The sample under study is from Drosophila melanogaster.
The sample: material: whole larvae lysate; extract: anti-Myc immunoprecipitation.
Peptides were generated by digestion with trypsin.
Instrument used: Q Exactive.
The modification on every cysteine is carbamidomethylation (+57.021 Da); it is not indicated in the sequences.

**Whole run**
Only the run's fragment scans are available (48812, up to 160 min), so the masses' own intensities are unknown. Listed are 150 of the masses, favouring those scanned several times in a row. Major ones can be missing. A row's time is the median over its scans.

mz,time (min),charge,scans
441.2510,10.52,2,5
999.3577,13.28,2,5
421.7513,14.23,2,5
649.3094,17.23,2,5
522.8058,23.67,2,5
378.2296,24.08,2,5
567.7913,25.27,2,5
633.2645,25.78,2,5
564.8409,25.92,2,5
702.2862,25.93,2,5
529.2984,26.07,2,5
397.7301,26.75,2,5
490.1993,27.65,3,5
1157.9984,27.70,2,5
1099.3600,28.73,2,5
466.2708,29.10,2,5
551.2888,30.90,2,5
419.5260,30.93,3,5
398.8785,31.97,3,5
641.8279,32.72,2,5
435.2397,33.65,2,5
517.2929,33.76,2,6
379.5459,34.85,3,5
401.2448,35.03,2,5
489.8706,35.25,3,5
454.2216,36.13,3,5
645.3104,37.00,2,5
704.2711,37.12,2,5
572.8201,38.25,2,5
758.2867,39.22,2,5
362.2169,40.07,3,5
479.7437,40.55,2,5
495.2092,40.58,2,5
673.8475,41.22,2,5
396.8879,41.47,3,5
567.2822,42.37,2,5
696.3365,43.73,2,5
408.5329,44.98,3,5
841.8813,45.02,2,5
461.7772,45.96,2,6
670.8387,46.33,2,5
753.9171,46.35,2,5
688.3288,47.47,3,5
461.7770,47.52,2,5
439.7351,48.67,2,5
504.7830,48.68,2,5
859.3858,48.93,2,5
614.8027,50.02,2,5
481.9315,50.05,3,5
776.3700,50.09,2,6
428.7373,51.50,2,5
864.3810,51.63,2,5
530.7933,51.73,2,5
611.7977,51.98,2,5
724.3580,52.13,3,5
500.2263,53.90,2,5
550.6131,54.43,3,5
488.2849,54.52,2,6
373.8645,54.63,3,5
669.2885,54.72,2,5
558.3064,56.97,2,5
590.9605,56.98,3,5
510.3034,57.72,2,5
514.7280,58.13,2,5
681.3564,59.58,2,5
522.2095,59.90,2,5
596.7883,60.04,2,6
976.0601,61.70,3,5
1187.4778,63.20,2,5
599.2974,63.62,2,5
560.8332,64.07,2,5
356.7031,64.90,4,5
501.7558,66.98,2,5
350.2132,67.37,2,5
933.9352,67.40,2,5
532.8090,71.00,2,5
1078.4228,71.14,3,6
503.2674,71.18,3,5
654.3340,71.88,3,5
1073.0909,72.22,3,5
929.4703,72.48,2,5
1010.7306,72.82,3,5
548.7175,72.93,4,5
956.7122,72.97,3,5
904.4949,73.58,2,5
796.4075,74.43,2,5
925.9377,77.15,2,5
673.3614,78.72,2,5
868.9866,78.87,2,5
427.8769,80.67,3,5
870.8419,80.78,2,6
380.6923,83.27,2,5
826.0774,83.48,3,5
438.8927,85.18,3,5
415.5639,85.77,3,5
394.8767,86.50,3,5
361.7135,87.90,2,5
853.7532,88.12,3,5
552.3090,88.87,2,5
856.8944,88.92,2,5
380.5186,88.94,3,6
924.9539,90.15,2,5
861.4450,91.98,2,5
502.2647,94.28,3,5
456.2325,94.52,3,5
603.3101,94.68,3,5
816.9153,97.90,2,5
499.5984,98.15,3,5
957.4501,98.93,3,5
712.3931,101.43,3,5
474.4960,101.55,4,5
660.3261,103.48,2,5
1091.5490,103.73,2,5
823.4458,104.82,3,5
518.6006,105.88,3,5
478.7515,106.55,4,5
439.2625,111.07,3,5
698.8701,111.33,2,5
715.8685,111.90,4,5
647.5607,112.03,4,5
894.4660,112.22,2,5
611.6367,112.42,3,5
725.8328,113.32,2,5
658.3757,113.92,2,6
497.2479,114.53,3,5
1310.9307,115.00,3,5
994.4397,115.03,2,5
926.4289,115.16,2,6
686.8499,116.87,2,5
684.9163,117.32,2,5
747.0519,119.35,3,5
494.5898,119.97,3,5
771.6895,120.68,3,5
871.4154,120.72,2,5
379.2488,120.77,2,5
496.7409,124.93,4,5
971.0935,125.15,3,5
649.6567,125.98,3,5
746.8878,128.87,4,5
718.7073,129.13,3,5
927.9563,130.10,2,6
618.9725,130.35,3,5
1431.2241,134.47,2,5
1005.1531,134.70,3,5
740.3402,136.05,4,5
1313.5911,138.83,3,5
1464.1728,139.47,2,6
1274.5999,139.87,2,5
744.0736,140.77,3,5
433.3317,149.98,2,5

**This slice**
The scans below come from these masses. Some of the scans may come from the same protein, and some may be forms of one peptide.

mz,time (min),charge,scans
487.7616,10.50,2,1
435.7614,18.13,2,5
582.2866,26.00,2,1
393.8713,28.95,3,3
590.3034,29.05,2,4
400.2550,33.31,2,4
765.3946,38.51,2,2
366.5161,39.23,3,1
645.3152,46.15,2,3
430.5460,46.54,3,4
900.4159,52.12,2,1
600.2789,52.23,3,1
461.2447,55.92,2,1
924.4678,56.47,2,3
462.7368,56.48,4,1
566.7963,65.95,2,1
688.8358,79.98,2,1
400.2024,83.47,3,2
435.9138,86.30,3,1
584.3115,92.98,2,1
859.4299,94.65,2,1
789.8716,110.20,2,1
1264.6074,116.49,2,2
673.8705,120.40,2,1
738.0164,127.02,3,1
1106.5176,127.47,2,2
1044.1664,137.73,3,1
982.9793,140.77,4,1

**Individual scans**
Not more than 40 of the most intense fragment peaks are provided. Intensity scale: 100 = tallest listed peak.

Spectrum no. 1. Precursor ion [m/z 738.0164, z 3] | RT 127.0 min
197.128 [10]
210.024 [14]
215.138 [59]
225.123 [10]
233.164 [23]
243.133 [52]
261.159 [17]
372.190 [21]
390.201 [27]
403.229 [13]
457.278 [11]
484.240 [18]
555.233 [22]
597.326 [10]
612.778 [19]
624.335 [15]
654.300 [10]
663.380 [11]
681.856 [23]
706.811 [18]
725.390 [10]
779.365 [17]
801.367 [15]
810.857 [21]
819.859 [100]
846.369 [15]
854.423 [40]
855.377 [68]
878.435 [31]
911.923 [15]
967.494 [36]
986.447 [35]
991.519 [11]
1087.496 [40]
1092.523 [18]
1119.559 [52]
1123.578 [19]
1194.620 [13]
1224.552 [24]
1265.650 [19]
Fragment annotation: 555.233 -> y4; 654.300 -> y5 +V; 801.367 -> y6 +F; 986.447 -> y8 +GQ; 1087.496 -> y9 +T; 1224.552 -> y10 +H; 612.778 -> y10^2+; 706.811 -> y12^2+ +GM; 819.859 -> y14^2+ +PE; 855.377 -> y15^2+ +A; 911.923 -> y16^2+ +I; 243.133 -> b2 +EL; 390.201 -> b3 +F; 810.857 -> y14-18^2+; 846.369 -> y15-18^2+; 225.123 -> b2-18; 372.190 -> b3-18; 215.138 -> a2; 233.164 -> LF-28 internal; 261.159 -> LF internal
Likeliest peptide: ELFIAPEGMHTGQFVYCGR
Confidence: 0.99
Other candidates: n/a
Protein: Large ribosomal subunit protein uL2 (RpL8, Q9V3G1)

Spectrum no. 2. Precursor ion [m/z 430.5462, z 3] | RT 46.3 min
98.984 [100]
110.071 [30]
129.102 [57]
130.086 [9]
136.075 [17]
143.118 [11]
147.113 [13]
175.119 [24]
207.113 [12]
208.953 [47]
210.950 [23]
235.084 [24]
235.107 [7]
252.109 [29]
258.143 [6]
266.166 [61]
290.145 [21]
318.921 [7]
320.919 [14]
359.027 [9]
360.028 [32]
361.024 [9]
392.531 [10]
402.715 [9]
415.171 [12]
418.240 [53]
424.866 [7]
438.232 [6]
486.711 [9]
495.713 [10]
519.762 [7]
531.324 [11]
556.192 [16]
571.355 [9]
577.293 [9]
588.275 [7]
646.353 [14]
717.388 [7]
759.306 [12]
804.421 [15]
Fragment annotation: 175.119 -> y1 +R; 290.145 -> y2 +D; 418.240 -> y3 +K; 531.324 -> y4 +I; 266.166 -> y4^2+; 646.353 -> y5 +D; 717.388 -> y6 +A; 804.421 -> y7 +S; 402.715 -> y7^2+; 438.232 -> y8^2+ +A; 519.762 -> y9^2+ +Y; 392.531 -> y10^3+ +H; 252.109 -> b2 +NH; 415.171 -> b3 +Y; 759.306 -> b7; 235.084 -> b2-17; 424.866 -> precursor-17^3+; 207.113 -> YA-28 internal; 235.107 -> YA internal; 110.071 -> immonium H; 136.075 -> immonium Y
Likeliest peptide: NHYASADIKDR
Confidence: 0.99
Other candidates: n/a
Protein: Spectrin beta chain (beta-Spec, Q00963)

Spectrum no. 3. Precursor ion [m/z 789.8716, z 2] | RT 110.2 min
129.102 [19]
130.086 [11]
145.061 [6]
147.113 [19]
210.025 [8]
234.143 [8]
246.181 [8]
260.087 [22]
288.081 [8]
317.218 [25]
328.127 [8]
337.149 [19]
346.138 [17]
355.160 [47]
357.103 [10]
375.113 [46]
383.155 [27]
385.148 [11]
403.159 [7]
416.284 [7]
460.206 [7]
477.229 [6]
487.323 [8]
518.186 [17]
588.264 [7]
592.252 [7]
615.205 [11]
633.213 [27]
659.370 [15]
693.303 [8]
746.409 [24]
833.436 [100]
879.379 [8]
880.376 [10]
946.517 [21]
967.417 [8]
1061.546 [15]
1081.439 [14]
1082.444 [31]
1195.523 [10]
Fragment annotation: 147.113 -> y1 +K; 246.181 -> y2 +V; 317.218 -> y3 +A; 416.284 -> y4 +V; 487.323 -> y5 +A; 659.370 -> y7 +GD; 746.409 -> y8 +S; 833.436 -> y9 +S; 946.517 -> y10 +I; 1061.546 -> y11 +D; 346.138 -> b3 +[-17.0265]-QFS; 403.159 -> b4 +G; 518.186 -> b5 +D; 633.213 -> b6 +D; 129.102 -> y1-18; 130.086 -> y1-17; 328.127 -> b3-18; 385.148 -> b4-18; 615.205 -> b6-18; 145.061 -> SG internal; 260.087 -> SGD internal; 288.081 -> GDD internal; 375.113 -> SGDD internal
Likeliest peptide: [-17.0265]-QFSGDDISSGDAVAVK
Confidence: 0.99
Other candidates: n/a
Protein: Spectrin beta chain (beta-Spec, Q00963)

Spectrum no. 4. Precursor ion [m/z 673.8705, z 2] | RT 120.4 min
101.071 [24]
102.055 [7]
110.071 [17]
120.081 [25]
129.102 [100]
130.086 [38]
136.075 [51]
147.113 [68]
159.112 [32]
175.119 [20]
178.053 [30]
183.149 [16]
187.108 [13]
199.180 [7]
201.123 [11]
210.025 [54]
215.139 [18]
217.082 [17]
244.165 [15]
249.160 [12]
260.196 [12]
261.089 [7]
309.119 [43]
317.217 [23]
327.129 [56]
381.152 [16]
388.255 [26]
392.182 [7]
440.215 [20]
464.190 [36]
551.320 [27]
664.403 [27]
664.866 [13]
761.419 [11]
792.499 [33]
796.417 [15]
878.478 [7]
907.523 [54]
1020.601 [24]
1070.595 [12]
Fragment annotation: 147.113 -> y1 +K; 260.196 -> y2 +L; 317.217 -> y3 +G; 388.255 -> y4 +A; 551.320 -> y5 +Y; 664.403 -> y6 +L; 792.499 -> y7 +K; 907.523 -> y8 +D; 1020.601 -> y9 +L; 327.129 -> b3 +[-17.0265]-QSQ; 440.215 -> b4 +L; 796.417 -> b7 +DKL; 129.102 -> y1-18; 130.086 -> y1-17; 309.119 -> b3-18; 664.866 -> precursor-18^2+; 101.071 -> immonium Q; 136.075 -> immonium Y
Likeliest peptide: [-17.0265]-QSQLDKLYAGLK
Confidence: 0.99
Other candidates: n/a
Protein: Spectrin beta chain (beta-Spec, Q00963)

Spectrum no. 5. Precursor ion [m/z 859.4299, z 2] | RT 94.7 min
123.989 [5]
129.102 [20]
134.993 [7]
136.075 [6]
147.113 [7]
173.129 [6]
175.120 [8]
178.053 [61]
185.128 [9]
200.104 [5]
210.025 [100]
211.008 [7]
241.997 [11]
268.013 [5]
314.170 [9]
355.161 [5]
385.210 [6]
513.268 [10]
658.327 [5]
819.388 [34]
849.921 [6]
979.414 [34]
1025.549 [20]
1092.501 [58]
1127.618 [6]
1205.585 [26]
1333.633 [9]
Fragment annotation: 175.120 -> y1 +R; 819.388 -> y7; 979.414 -> y8 +C; 1092.501 -> y9 +L; 1205.585 -> y10 +L; 1333.633 -> y11 +Q; 185.128 -> b2 +LA; 314.170 -> b3 +E; 385.210 -> b4 +A; 513.268 -> b5 +Q; 658.327 -> y11-18^2+; 200.104 -> AQ internal
Likeliest peptide: LAEAQLLCPTESTER
Confidence: 0.90
Other candidates: n/a
Protein: Protein DOP1 homolog (CG15099, A1ZBE8)

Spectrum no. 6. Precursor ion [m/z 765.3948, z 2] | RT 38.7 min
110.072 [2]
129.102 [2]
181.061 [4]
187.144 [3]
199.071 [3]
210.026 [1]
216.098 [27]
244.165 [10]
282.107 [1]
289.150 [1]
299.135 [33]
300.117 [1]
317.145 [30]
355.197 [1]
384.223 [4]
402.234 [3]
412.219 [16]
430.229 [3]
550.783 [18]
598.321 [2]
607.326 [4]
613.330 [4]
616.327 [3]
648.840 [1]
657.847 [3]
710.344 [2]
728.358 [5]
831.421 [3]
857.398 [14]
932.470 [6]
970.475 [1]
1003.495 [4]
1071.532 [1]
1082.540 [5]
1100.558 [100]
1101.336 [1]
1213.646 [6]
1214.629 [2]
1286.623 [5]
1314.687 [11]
Fragment annotation: 244.165 -> y2 +PK; 616.327 -> y5 +KDE; 831.421 -> y7 +SQ; 932.470 -> y8 +T; 1003.495 -> y9 +A; 1100.558 -> y10 +P; 550.783 -> y10^2+; 1213.646 -> y11 +L; 607.326 -> y11^2+; 1314.687 -> y12 +T; 657.847 -> y12^2+; 216.098 -> b2 +SQ; 317.145 -> b3 +T; 430.229 -> b4 +L; 598.321 -> b6 +PA; 1286.623 -> b12; 129.102 -> y1-18; 355.197 -> y3-18; 1082.540 -> y10-18; 648.840 -> y12-18^2+; 199.071 -> b2-17; 299.135 -> b3-18; 300.117 -> b3-17; 412.219 -> b4-18; 289.150 -> a3; 402.234 -> a4; 613.330 -> PATSQK internal
Likeliest peptide: SQTLPATSQKDEPK
Confidence: 0.99
Other candidates: n/a
Protein: Spectrin beta chain (beta-Spec, Q00963)

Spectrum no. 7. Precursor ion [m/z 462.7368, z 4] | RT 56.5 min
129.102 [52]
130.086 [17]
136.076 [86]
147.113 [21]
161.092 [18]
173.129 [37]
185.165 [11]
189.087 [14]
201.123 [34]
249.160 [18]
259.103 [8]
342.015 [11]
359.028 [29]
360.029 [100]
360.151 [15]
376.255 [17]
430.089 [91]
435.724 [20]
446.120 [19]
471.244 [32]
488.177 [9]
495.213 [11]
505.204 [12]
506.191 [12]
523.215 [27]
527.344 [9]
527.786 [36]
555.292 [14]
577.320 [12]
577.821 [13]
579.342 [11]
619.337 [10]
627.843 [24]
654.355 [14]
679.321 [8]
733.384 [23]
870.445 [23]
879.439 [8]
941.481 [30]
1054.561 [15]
Fragment annotation: 147.113 -> y1 +K; 376.255 -> y3 +TK; 619.337 -> y5 +QD; 733.384 -> y6 +N; 870.445 -> y7 +H; 435.724 -> y7^2+; 941.481 -> y8 +A; 471.244 -> y8^2+; 1054.561 -> y9 +I; 527.786 -> y9^2+; 577.320 -> y10^2+ +V; 627.843 -> y11^2+ +T; 189.087 -> b2 +TS; 360.151 -> b4 +GN; 523.215 -> b5 +Y; 129.102 -> y1-18; 130.086 -> y1-17; 654.355 -> y12-18^2+; 505.204 -> b5-18; 506.191 -> b5-17; 161.092 -> a2; 173.129 -> TV-28 internal; 201.123 -> TV internal; 259.103 -> SGN internal; 136.076 -> immonium Y; 577.821 -> y10^2+ 13C
Likeliest peptide: TSGNYATVIAHNQDTKK
Confidence: 0.99
Other candidates: n/a
Protein: Large ribosomal subunit protein uL2 (RpL8, Q9V3G1)

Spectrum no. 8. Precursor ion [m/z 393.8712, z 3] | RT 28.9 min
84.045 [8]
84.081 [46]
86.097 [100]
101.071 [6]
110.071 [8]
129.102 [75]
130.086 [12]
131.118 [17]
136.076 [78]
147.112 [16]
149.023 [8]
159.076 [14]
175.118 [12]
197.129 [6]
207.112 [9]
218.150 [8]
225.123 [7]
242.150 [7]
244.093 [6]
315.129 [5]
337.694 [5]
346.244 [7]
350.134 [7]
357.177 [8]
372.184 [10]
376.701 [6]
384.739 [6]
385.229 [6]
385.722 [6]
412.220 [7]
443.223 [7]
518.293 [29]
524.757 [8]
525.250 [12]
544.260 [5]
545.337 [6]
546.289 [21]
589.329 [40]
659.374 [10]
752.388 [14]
Fragment annotation: 147.112 -> y1 +K; 218.150 -> y2 +A; 346.244 -> y3 +K; 518.293 -> y5 +GD; 589.329 -> y6 +A; 752.388 -> y7 +Y; 376.701 -> y7^2+; 412.220 -> y8^2+ +A; 242.150 -> b2 +LQ; 357.177 -> b3 +D; 129.102 -> y1-18; 130.086 -> y1-17; 524.757 -> y10-18^2+; 525.250 -> y10-17^2+; 225.123 -> b2-17; 244.093 -> QD internal; 315.129 -> QDA internal; 350.134 -> DAY internal; 372.184 -> AGDK internal; 84.045 -> immonium Q-17; 84.081 -> immonium K-17; 86.097 -> immonium L/I; 101.071 -> immonium Q; 136.076 -> immonium Y
Likeliest peptide: LQDAYAGDKAK
Confidence: 0.99
Other candidates: n/a
Protein: Spectrin beta chain (beta-Spec, Q00963)

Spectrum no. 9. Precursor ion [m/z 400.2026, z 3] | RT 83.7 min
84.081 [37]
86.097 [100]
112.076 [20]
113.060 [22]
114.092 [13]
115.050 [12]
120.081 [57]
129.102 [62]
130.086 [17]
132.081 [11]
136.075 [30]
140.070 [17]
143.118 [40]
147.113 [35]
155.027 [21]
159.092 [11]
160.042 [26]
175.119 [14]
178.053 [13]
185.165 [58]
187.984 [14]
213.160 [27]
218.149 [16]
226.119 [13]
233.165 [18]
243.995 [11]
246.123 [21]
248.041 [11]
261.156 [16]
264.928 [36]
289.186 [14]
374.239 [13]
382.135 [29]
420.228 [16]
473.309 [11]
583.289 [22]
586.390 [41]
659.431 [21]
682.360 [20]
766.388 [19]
Fragment annotation: 147.113 -> y1 +K; 218.149 -> y2 +A; 289.186 -> y3 +A; 420.228 -> y4 +M; 583.289 -> y5 +Y; 682.360 -> y6 +V; 129.102 -> y1-18; 130.086 -> y1-17; 246.123 -> a2; 84.081 -> immonium K-17; 136.075 -> immonium Y; 159.092 -> immonium W
Likeliest peptide: SWDKVYMAAK
Confidence: 0.99
Other candidates: n/a
Protein: Spectrin beta chain (beta-Spec, Q00963)

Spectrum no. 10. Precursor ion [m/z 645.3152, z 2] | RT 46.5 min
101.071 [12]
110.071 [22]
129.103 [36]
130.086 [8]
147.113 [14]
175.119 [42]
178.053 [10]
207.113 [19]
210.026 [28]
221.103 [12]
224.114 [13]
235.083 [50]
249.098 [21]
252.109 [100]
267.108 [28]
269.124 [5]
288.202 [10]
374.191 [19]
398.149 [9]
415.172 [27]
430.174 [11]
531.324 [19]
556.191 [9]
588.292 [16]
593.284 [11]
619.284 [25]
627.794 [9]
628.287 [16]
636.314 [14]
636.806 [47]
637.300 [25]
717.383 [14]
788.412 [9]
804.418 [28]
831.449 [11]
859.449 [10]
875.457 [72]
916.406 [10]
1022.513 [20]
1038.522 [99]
Same neutral mass as scan 2, at another charge and at about the same time. The peaks in common include that scan's b2, b3, y1, y4, y6 and y7.
Fragment annotation: 175.119 -> y1 +R; 531.324 -> y4 +IKD; 717.383 -> y6 +AD; 804.418 -> y7 +S; 875.457 -> y8 +A; 1038.522 -> y9 +Y; 588.292 -> y10^2+ +H; 252.109 -> b2 +NH; 415.172 -> b3 +Y; 235.083 -> b2-17; 398.149 -> b3-17; 224.114 -> a2; 636.314 -> precursor-18^2+; 636.806 -> precursor-17^2+; 110.071 -> immonium H
Likeliest peptide: NHYASADIKDR
Confidence: 0.99
Other candidates: n/a
Protein: Spectrin beta chain (beta-Spec, Q00963)

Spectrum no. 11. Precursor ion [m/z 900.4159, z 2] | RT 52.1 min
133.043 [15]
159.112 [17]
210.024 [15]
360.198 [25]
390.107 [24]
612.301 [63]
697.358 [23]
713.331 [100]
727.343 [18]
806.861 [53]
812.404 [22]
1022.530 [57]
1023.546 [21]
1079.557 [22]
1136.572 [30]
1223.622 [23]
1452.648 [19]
Fragment annotation: 360.198 -> y3 +NAR; 713.331 -> y6 +THD; 812.404 -> y7 +V; 1022.530 -> y9 +PL; 1079.557 -> y10 +G; 1136.572 -> y11 +G; 1223.622 -> y12 +S; 612.301 -> y12^2+; 806.861 -> y16^2+; 159.112 -> a2; 390.107 -> CGGD internal; 133.043 -> immonium C(cam)
Likeliest peptide: SVCGGDSGGPLVTHDNAR picked at isotope +1
Confidence: 0.90
Other candidates: n/a
Protein: FI16825p1 (CG18180-RA, H0RNA2)

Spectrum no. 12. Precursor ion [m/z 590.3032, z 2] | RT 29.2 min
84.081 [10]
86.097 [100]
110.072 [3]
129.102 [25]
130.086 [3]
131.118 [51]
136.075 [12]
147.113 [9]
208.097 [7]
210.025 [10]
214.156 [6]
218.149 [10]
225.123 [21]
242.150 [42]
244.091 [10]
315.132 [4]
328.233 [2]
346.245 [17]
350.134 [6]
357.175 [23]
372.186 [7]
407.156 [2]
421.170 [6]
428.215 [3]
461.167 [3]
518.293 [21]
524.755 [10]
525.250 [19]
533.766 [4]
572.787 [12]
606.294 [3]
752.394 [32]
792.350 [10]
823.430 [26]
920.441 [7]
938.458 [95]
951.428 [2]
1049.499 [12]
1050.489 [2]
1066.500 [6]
Same neutral mass as scan 8, at another charge and at about the same time. Shared peaks include scan 8's b2, b3, y1, y2, y3, y5 and y7.
Fragment annotation: 147.113 -> y1 +K; 218.149 -> y2 +A; 346.245 -> y3 +K; 518.293 -> y5 +GD; 752.394 -> y7 +YA; 823.430 -> y8 +A; 938.458 -> y9 +D; 533.766 -> y10^2+ +Q; 242.150 -> b2 +LQ; 357.175 -> b3 +D; 428.215 -> b4 +A; 129.102 -> y1-18; 130.086 -> y1-17; 328.233 -> y3-18; 920.441 -> y9-18; 1049.499 -> y10-17; 524.755 -> y10-18^2+; 525.250 -> y10-17^2+; 225.123 -> b2-17; 214.156 -> a2; 244.091 -> QD internal; 315.132 -> QDA internal; 350.134 -> DAY internal; 372.186 -> AGDK internal; 407.156 -> YAGD internal; 421.170 -> DAYA internal; 84.081 -> immonium K-17; 86.097 -> immonium L/I; 136.075 -> immonium Y
Likeliest peptide: LQDAYAGDKAK
Confidence: 0.99
Other candidates: n/a
Protein: Spectrin beta chain (beta-Spec, Q00963)

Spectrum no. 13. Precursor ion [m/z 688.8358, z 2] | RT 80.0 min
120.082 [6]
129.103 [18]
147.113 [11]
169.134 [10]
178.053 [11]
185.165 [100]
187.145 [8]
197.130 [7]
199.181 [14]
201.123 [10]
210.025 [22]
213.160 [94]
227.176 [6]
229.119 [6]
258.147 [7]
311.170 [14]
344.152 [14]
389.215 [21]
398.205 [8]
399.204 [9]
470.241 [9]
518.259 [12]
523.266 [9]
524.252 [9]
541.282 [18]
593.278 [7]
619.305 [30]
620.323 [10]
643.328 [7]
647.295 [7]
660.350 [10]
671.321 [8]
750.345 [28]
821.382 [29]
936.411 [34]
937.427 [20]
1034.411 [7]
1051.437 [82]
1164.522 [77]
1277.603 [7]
Fragment annotation: 147.113 -> y1 +K; 389.215 -> y3 +NQ; 518.259 -> y4 +E; 619.305 -> y5 +T; 750.345 -> y6 +M; 821.382 -> y7 +A; 936.411 -> y8 +D; 1051.437 -> y9 +D; 1164.522 -> y10 +I; 1277.603 -> y11 +L; 213.160 -> b2 +VL; 129.103 -> y1-18; 258.147 -> y2-17; 1034.411 -> y9-17; 185.165 -> a2; 199.181 -> LI-28 internal; 201.123 -> ID-28 internal; 227.176 -> LI internal; 229.119 -> ID internal
Likeliest peptide: VLIDDAMTENQK
Confidence: 0.90
Other candidates: n/a
Protein: serine--tRNA ligase (SerRS, Q9VQL1)

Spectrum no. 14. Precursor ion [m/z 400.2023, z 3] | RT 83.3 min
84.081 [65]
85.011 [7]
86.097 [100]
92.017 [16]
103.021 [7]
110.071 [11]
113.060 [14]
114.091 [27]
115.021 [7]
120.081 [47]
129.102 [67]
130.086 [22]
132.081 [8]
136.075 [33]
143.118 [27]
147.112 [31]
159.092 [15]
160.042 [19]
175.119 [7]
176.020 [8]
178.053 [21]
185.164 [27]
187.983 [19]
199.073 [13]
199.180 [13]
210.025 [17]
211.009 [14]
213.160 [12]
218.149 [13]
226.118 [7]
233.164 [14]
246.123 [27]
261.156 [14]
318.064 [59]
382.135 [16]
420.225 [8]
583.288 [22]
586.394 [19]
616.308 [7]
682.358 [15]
Same precursor as scan 9 and at about the same time. Recurring here: that scan's y1, y2, y4, y5 and y6.
Fragment annotation: 147.112 -> y1 +K; 218.149 -> y2 +A; 420.225 -> y4 +MA; 583.288 -> y5 +Y; 682.358 -> y6 +V; 616.308 -> b5; 129.102 -> y1-18; 130.086 -> y1-17; 246.123 -> a2; 84.081 -> immonium K-17; 136.075 -> immonium Y; 159.092 -> immonium W
Likeliest peptide: SWDKVYMAAK
Confidence: 0.99
Other candidates: n/a
Protein: Spectrin beta chain (beta-Spec, Q00963)

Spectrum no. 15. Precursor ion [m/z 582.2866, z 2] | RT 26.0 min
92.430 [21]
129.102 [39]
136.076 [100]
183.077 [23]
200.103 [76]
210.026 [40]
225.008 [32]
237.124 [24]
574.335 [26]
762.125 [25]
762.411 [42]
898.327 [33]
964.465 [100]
Fragment annotation: 574.335 -> y6; 762.411 -> y8 +ST; 964.465 -> y10 +SD; 200.103 -> b2 +AQ; 183.077 -> b2-17
Likeliest peptide: AQSDSTAVAASR
Confidence: 0.90
Other candidates: n/a
Protein: Spectrin beta chain (beta-Spec, Q00963)

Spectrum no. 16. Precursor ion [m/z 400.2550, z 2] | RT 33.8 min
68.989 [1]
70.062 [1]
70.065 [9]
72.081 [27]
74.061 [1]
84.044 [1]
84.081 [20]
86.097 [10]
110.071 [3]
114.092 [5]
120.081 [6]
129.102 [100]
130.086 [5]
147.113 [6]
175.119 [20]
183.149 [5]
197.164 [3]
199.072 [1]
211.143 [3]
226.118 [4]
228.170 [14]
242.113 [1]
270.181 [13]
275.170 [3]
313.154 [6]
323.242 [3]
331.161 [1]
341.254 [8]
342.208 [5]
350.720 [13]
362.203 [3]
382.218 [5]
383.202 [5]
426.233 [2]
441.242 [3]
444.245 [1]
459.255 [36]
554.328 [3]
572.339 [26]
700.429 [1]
Fragment annotation: 147.113 -> y1 +K; 275.170 -> y3 +GA; 362.203 -> y4 +S; 459.255 -> y5 +P; 572.339 -> y6 +L; 700.429 -> y7 +K; 350.720 -> y7^2+; 228.170 -> b2 +VK; 341.254 -> b3 +L; 129.102 -> y1-18; 130.086 -> y1-17; 441.242 -> y5-18; 554.328 -> y6-18; 342.208 -> y7-17^2+; 211.143 -> b2-17; 323.242 -> b3-18; 242.113 -> PSG internal; 70.065 -> immonium P; 72.081 -> immonium V; 84.081 -> immonium K-17; 86.097 -> immonium L/I
Likeliest peptide: VKLPSGAK
Confidence: 0.99
Other candidates: n/a
Protein: Large ribosomal subunit protein uL2 (RpL8, Q9V3G1)

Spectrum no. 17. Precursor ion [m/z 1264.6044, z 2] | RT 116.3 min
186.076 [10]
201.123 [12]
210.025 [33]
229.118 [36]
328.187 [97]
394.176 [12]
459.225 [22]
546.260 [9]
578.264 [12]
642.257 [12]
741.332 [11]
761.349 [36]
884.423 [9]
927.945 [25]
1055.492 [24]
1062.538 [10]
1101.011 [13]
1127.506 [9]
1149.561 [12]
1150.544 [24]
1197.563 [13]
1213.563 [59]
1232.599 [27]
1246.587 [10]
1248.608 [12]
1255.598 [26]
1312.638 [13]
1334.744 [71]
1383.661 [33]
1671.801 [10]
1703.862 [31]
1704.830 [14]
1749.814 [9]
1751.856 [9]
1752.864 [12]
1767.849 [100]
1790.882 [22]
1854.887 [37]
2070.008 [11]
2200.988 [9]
Fragment annotation: no ion series assigned
Likeliest peptide: no reliable match

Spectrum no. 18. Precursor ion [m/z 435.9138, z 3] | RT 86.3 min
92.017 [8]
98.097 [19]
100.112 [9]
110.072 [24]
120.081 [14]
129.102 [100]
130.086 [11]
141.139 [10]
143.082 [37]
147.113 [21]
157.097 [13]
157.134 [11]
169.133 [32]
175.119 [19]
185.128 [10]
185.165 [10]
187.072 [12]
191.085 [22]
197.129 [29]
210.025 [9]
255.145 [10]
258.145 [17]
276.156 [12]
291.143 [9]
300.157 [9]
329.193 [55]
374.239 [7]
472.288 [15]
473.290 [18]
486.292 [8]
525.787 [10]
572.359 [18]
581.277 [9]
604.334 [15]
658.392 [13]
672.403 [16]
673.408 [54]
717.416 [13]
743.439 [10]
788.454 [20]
Fragment annotation: 175.119 -> y1 +R; 329.193 -> y3 +PG; 581.277 -> y5 +HD; 291.143 -> y5^2+; 525.787 -> y9^2+; 157.097 -> b2 +GV; 129.102 -> a2; 110.072 -> immonium H
Likeliest peptide: GVVKDIIHDPGR
Confidence: 0.90
Other candidates: n/a
Protein: Large ribosomal subunit protein uL2 (RpL8, Q9V3G1)

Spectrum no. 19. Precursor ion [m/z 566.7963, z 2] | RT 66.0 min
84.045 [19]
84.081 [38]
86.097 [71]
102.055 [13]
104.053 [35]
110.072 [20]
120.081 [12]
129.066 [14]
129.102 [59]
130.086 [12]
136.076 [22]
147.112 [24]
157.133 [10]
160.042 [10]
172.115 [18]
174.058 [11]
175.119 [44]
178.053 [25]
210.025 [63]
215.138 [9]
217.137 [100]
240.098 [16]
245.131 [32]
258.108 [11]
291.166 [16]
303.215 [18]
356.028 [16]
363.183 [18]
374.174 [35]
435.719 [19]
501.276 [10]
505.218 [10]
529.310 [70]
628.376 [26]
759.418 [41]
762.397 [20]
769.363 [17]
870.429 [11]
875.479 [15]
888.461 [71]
Fragment annotation: 175.119 -> y1 +R; 303.215 -> y2 +K; 529.310 -> y4 +PE; 628.376 -> y5 +V; 759.418 -> y6 +M; 888.461 -> y7 +E; 501.276 -> y8^2+ +L; 245.131 -> b2 +ML; 374.174 -> b3 +E; 505.218 -> b4 +M; 217.137 -> a2; 84.045 -> immonium E-18; 84.081 -> immonium K-17; 86.097 -> immonium L/I; 102.055 -> immonium E; 104.053 -> immonium M
Likeliest peptide: MLEMVPEKR
Confidence: 0.99
Other candidates: n/a
Protein: Putative mitogen-activated protein kinase 14C (p38c, P83100)

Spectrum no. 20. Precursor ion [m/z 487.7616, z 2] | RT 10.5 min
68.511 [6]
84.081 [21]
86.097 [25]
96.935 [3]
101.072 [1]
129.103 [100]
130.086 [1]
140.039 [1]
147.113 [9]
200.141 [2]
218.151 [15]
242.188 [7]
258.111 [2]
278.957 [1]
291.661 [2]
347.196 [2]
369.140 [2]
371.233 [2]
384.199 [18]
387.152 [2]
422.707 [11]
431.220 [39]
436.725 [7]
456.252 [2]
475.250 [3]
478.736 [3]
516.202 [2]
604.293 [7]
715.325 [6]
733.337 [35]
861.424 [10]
Fragment annotation: 147.113 -> y1 +K; 218.151 -> y2 +A; 347.196 -> y3 +E; 475.250 -> y4 +Q; 604.293 -> y5 +E; 733.337 -> y6 +E; 861.424 -> y7 +K; 431.220 -> y7^2+; 242.188 -> b2 +IK; 371.233 -> b3 +E; 129.103 -> y1-18; 130.086 -> y1-17; 200.141 -> y2-18; 715.325 -> y6-18; 422.707 -> y7-17^2+; 258.111 -> EQ internal; 369.140 -> EEQ-18 internal; 387.152 -> EEQ internal; 84.081 -> immonium K-17; 86.097 -> immonium L/I; 101.072 -> immonium Q
Likeliest peptide: IKEEQEAK
Confidence: 0.99
Other candidates: n/a
Protein: Spectrin beta chain (beta-Spec, Q00963)

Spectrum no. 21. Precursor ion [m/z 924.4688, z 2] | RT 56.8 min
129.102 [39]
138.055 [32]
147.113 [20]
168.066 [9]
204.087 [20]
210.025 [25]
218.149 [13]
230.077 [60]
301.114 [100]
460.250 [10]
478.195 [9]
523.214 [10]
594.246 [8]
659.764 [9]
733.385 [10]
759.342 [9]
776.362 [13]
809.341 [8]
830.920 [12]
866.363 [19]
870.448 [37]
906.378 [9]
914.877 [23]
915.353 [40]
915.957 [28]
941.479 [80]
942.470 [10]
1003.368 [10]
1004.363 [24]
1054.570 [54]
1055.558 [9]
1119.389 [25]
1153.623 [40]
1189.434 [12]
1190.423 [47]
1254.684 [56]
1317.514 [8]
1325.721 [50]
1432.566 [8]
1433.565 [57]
The same neutral mass as scan 7, in a different charge state and at about the same time. The peaks in common include that scan's b5, y1, y6, y7, y8 and y9.
Fragment annotation: 147.113 -> y1 +K; 733.385 -> y6; 870.448 -> y7 +H; 941.479 -> y8 +A; 1054.570 -> y9 +I; 1153.623 -> y10 +V; 1254.684 -> y11 +T; 1325.721 -> y12 +A; 523.214 -> b5; 594.246 -> b6 +A; 129.102 -> y1-18; 776.362 -> b8-18; 915.957 -> precursor-17^2+
Likeliest peptide: TSGNYATVIAHNQDTKK
Confidence: 0.99
Other candidates: n/a
Protein: Large ribosomal subunit protein uL2 (RpL8, Q9V3G1)

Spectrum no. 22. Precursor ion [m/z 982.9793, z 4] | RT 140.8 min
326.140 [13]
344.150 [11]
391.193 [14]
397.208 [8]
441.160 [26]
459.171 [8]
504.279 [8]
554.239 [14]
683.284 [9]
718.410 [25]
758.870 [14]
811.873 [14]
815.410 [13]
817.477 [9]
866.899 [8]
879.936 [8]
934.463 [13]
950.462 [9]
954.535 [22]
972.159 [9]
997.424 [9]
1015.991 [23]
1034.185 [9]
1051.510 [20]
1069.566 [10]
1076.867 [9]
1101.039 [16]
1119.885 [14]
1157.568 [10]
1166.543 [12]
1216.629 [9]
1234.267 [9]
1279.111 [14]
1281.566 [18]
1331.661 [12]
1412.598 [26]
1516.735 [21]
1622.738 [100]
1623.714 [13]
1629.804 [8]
Fragment annotation: 391.193 -> y3 +SER; 504.279 -> y4 +L; 718.410 -> y6 +TL; 817.477 -> y7 +V; 954.535 -> y8 +H; 1069.566 -> y9 +D; 1216.629 -> y10 +F; 1331.661 -> y11 +D; 1516.735 -> y13 +GQ; 758.870 -> y13^2+; 1629.804 -> y14 +L; 815.410 -> y14^2+; 879.936 -> y15^2+ +E; 1015.991 -> y18^2+ +GSQ; 1051.510 -> y19^2+ +A; 1101.039 -> y20^2+ +V; 934.463 -> y25^3+; 972.159 -> y26^3+ +I; 1034.185 -> y27^3+ +W; 1076.867 -> y28^3+ +Q; 1119.885 -> y29^3+ +E; 1157.568 -> y30^3+ +L; 1234.267 -> y32^3+ +DD; 344.150 -> b3 +EVD; 459.171 -> b4 +D; 441.160 -> b4-18; 554.239 -> b5-18; 683.284 -> b6-18; 997.424 -> b8-18
Likeliest peptide: EVDDLEQWITDREVVAGSQELGQDFDHVTLLSER
Confidence: 0.99
Other candidates: n/a
Protein: Spectrin beta chain (beta-Spec, Q00963)

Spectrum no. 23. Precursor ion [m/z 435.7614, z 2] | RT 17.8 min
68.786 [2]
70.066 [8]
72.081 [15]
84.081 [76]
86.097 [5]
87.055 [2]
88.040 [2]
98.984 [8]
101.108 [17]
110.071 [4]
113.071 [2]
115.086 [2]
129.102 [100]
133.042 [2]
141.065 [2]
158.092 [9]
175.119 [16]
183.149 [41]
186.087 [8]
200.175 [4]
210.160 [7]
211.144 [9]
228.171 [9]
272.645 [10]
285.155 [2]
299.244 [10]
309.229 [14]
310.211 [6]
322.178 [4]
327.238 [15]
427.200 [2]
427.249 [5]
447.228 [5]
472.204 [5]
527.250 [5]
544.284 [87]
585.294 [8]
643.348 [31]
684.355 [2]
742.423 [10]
Fragment annotation: 175.119 -> y1 +R; 447.228 -> y4 +SAN; 544.284 -> y5 +P; 272.645 -> y5^2+; 643.348 -> y6 +V; 322.178 -> y6^2+; 742.423 -> y7 +V; 228.171 -> b2 +KV; 327.238 -> b3 +V; 158.092 -> y1-17; 527.250 -> y5-17; 210.160 -> b2-18; 211.144 -> b2-17; 309.229 -> b3-18; 310.211 -> b3-17; 101.108 -> a1; 200.175 -> a2; 299.244 -> a3; 427.249 -> precursor-17^2+; 186.087 -> AN internal; 70.066 -> immonium P; 72.081 -> immonium V; 84.081 -> immonium K-17; 87.055 -> immonium N
Likeliest peptide: KVVPSANR
Confidence: 0.99
Other candidates: n/a
Protein: Large ribosomal subunit protein uL2 (RpL8, Q9V3G1)

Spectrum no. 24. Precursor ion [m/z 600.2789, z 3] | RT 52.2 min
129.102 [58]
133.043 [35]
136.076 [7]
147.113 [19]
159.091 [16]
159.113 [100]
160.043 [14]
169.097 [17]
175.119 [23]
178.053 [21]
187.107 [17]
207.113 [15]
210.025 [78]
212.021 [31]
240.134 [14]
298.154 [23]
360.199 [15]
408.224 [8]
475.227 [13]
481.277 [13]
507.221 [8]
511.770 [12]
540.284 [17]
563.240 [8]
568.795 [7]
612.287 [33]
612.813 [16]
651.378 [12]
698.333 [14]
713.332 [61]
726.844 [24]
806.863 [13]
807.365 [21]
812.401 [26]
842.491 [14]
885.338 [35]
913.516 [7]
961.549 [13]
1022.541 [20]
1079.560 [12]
Fragment annotation: 175.119 -> y1 +R; 360.199 -> y3 +NA; 475.227 -> y4 +D; 612.287 -> y5 +H; 713.332 -> y6 +T; 812.401 -> y7 +V; 1022.541 -> y9 +PL; 511.770 -> y9^2+; 1079.560 -> y10 +G; 540.284 -> y10^2+; 568.795 -> y11^2+ +G; 698.333 -> y14^2+ +GDS; 726.844 -> y15^2+ +G; 806.863 -> y16^2+ +C; 187.107 -> b2 +SV; 169.097 -> b2-18; 159.113 -> a2; 133.043 -> immonium C(cam); 807.365 -> y16^2+ 13C
Likeliest peptide: SVCGGDSGGPLVTHDNAR
Confidence: 0.99
Other candidates: n/a
Protein: FI16825p1 (CG18180-RA, H0RNA2)

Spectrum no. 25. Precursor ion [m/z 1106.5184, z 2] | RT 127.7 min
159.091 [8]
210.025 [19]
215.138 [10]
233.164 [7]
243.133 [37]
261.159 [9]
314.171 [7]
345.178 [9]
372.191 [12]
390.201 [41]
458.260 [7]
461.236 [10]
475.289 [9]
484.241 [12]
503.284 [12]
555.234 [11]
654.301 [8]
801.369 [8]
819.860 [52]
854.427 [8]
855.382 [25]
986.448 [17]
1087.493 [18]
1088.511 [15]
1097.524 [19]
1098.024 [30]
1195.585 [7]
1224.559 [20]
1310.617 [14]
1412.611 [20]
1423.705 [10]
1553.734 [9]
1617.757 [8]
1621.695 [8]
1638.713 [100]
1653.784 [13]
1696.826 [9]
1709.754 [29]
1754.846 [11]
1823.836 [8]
The same neutral mass as scan 1, at another charge. The peaks in common include scan 1's y4, y5, y6, y8, y9, y10, y14^2+ and y15^2+.
Fragment annotation: 555.234 -> y4; 654.301 -> y5 +V; 801.369 -> y6 +F; 986.448 -> y8 +GQ; 1087.493 -> y9 +T; 1224.559 -> y10 +H; 1412.611 -> y12 +GM; 1638.713 -> y14 +PE; 819.860 -> y14^2+; 1709.754 -> y15 +A; 855.382 -> y15^2+; 243.133 -> b2 +EL; 390.201 -> b3 +F; 503.284 -> b4 +I; 1621.695 -> y14-17; 372.191 -> b3-18; 215.138 -> a2; 475.289 -> a4; 233.164 -> LF-28 internal; 261.159 -> LF internal
Likeliest peptide: ELFIAPEGMHTGQFVYCGR
Confidence: 0.99
Other candidates: n/a
Protein: Large ribosomal subunit protein uL2 (RpL8, Q9V3G1)
Apparently also in the isolation window: SKELTTEIDNNIEQISSYK (2+, m/z 1106.56): 345.178 -> b3; 458.260 -> b4; 484.241 -> y4; 854.427 -> y7; 1195.585 -> y10; 1310.617 -> y11; 1423.705 -> y12; 1653.784 -> y14; 1754.846 -> y15

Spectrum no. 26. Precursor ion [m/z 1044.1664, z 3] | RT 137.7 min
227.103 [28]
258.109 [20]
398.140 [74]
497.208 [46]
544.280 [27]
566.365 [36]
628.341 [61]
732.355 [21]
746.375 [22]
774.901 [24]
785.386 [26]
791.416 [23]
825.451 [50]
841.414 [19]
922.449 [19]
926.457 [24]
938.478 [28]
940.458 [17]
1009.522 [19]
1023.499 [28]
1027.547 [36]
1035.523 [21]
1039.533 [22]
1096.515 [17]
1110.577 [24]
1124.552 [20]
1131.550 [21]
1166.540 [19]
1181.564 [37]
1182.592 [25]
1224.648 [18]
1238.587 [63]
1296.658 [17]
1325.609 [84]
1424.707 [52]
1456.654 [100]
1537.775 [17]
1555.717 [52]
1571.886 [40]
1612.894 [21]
Fragment annotation: 926.457 -> y8; 1039.533 -> y9 +I; 1110.577 -> y10 +A; 1296.658 -> y12 +N[+0.9840]A; 1424.707 -> y13 +Q; 1537.775 -> y14 +L; 1131.550 -> b10
Likeliest peptide: SNPELTFRGEPSYDLQN[+0.9840]AAIEIASDYTK
Confidence: 0.40
Other candidates: SNPELTFRGEPSYDLQ[+0.9840]NAAIEIASDYTK, 0.20; another sequence or form, 0.40
Protein: Spectrin beta chain (beta-Spec, Q00963), if the peptide is right

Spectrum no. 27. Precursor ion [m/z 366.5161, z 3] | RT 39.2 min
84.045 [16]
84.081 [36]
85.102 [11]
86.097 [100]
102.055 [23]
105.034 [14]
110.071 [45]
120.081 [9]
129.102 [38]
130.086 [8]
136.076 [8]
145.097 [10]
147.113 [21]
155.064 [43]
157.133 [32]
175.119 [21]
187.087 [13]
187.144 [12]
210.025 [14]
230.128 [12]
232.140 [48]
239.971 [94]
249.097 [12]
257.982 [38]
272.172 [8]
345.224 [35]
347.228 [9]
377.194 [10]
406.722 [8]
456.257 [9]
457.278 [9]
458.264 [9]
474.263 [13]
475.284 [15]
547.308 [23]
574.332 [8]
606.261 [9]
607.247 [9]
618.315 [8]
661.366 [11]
Fragment annotation: 175.119 -> y1 +R; 232.140 -> y2 +G; 345.224 -> y3 +L; 474.263 -> y4 +E; 456.257 -> y4-18; 249.097 -> b2-17; 606.261 -> b6-18; 607.247 -> b6-17; 84.045 -> immonium E-18; 86.097 -> immonium L/I; 102.055 -> immonium E; 110.071 -> immonium H
Likeliest peptide: QHGVSDELGR
Confidence: 0.90
Other candidates: n/a
Protein: Spectrin beta chain (beta-Spec, Q00963)

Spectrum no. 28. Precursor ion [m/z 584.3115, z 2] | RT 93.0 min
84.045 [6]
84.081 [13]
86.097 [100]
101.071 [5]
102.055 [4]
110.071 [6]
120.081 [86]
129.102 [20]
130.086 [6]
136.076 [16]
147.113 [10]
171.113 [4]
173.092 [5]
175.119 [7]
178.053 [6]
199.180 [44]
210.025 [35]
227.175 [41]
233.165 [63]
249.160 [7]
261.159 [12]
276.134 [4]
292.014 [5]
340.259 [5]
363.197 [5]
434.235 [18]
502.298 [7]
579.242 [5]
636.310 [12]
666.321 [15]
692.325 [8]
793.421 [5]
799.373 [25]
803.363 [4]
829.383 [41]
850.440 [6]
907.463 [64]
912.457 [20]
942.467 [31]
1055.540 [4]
Fragment annotation: 147.113 -> y1 +K; 502.298 -> y5; 793.421 -> y8 +GSF; 850.440 -> y9 +G; 907.463 -> y10 +G; 261.159 -> b2 +FL; 666.321 -> b7; 129.102 -> y1-18; 130.086 -> y1-17; 233.165 -> a2; 171.113 -> LG internal; 84.045 -> immonium Q-17; 84.081 -> immonium K-17; 86.097 -> immonium L/I; 101.071 -> immonium Q; 120.081 -> immonium F
Likeliest peptide: FLGGGSFGQVAK
Confidence: 0.90
Other candidates: n/a
Protein: Putative mitogen-activated protein kinase 14C (p38c, P83100)

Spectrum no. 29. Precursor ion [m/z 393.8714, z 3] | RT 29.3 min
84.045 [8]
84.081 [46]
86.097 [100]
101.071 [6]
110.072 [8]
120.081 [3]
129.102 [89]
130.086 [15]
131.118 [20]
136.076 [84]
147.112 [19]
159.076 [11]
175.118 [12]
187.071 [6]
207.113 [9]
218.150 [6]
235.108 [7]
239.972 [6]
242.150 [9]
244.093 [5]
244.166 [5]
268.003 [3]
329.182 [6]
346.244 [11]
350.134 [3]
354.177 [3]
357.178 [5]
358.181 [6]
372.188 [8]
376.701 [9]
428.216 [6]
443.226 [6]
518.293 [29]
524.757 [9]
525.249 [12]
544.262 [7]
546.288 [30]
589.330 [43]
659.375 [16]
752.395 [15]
The same neutral mass as scan 12, at another charge and at about the same time. The peaks in common include that scan's b2, b3, b4, y1, y2, y3, y5 and y7.
Fragment annotation: 147.112 -> y1 +K; 218.150 -> y2 +A; 346.244 -> y3 +K; 518.293 -> y5 +GD; 589.330 -> y6 +A; 752.395 -> y7 +Y; 376.701 -> y7^2+; 242.150 -> b2 +LQ; 357.178 -> b3 +D; 428.216 -> b4 +A; 129.102 -> y1-18; 130.086 -> y1-17; 524.757 -> y10-18^2+; 525.249 -> y10-17^2+; 329.182 -> a3; 159.076 -> DA-28 internal; 187.071 -> DA internal; 207.113 -> AY-28 internal; 235.108 -> AY internal; 244.093 -> QD internal; 350.134 -> DAY internal; 372.188 -> AGDK internal; 84.045 -> immonium Q-17; 84.081 -> immonium K-17; 86.097 -> immonium L/I; 101.071 -> immonium Q; 136.076 -> immonium Y
Likeliest peptide: LQDAYAGDKAK
Confidence: 0.99
Other candidates: n/a
Protein: Spectrin beta chain (beta-Spec, Q00963)

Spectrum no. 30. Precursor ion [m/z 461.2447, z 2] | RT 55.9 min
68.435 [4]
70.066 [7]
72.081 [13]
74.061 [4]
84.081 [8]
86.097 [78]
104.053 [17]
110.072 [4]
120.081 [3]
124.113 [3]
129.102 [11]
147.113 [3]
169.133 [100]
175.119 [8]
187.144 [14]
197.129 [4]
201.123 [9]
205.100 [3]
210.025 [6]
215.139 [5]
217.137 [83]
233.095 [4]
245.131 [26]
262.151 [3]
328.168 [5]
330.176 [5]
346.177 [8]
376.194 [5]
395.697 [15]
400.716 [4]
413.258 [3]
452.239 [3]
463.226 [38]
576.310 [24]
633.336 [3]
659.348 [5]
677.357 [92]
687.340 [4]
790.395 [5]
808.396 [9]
Fragment annotation: 175.119 -> y1 +R; 262.151 -> y2 +S; 376.194 -> y3 +N; 463.226 -> y4 +S; 576.310 -> y5 +L; 677.357 -> y6 +T; 808.396 -> y7 +M; 245.131 -> b2 +LM; 346.177 -> b3 +T; 659.348 -> y6-18; 330.176 -> y6-18^2+; 395.697 -> y7-18^2+; 328.168 -> b3-18; 217.137 -> a2; 452.239 -> precursor-18^2+; 187.144 -> TL-28 internal; 197.129 -> TL-18 internal; 201.123 -> LS internal; 205.100 -> MT-28 internal; 215.139 -> TL internal; 233.095 -> MT internal; 74.061 -> immonium T; 86.097 -> immonium L/I; 104.053 -> immonium M
Likeliest peptide: LMTLSNSR
Confidence: 0.99
Other candidates: n/a
Protein: Spectrin beta chain (beta-Spec, Q00963)

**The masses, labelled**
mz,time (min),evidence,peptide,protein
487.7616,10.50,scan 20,IKEEQEAK,beta-Spec
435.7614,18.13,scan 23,KVVPSANR,RpL8
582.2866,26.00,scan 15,AQSDSTAVAASR,beta-Spec
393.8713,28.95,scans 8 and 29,LQDAYAGDKAK,beta-Spec
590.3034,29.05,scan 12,LQDAYAGDKAK,beta-Spec
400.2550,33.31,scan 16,VKLPSGAK,RpL8
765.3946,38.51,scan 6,SQTLPATSQKDEPK,beta-Spec
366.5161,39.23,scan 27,QHGVSDELGR,beta-Spec
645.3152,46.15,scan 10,NHYASADIKDR,beta-Spec
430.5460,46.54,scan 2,NHYASADIKDR,beta-Spec
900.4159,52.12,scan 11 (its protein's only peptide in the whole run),SVCGGDSGGPLVTHDNAR picked at isotope +1,FI16825p1 (H0RNA2) (rests on one peptide)
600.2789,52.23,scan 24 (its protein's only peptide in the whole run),SVCGGDSGGPLVTHDNAR,FI16825p1 (H0RNA2) (rests on one peptide)
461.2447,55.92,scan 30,LMTLSNSR,beta-Spec
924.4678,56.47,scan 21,TSGNYATVIAHNQDTKK,RpL8
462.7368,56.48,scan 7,TSGNYATVIAHNQDTKK,RpL8
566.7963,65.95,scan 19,MLEMVPEKR,p38c
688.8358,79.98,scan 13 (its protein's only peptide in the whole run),VLIDDAMTENQK,SerRS (rests on one peptide)
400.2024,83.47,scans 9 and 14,SWDKVYMAAK,beta-Spec
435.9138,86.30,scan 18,GVVKDIIHDPGR,RpL8
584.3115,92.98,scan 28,FLGGGSFGQVAK,p38c
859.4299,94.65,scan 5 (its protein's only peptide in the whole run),LAEAQLLCPTESTER,CG15099 (rests on one peptide)
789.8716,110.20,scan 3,[-17.0265]-QFSGDDISSGDAVAVK,beta-Spec
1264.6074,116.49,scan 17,unassigned,-
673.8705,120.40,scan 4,[-17.0265]-QSQLDKLYAGLK,beta-Spec
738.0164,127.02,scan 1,ELFIAPEGMHTGQFVYCGR,RpL8
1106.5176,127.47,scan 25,ELFIAPEGMHTGQFVYCGR,RpL8
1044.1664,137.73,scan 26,SNPELTFRGEPSYDLQN[+0.9840]AAIEIASDYTK (only a guess),"beta-Spec, if the peptide is right"
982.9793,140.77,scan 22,EVDDLEQWITDREVVAGSQELGQDFDHVTLLSER,beta-Spec

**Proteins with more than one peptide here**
- Scans 1, 7, 16, 18, 21, 23 and 25: 5 peptides of Large ribosomal subunit protein uL2 (RpL8, Q9V3G1). These scans cover residues 43-54, 74-92, 129-145 and 148-163 of its 256 residues.
- Scans 2, 3, 4, 6, 8, 9, 10, 12, 14, 15, 20, 22, 27, 29 and 30: 11 peptides of Spectrin beta chain (beta-Spec, Q00963). These scans cover residues 1658-1685, 1707-1740, 1826-1835, 1871-1881, 1982-2000, 2103-2110, 2171-2180 and 2256-2281 of its 2291 residues. Scan 26 may belong here too.
- Scans 19 and 28: 2 peptides of Putative mitogen-activated protein kinase 14C (p38c, P83100). These scans cover residues 25-36 and 285-293 of its 356 residues.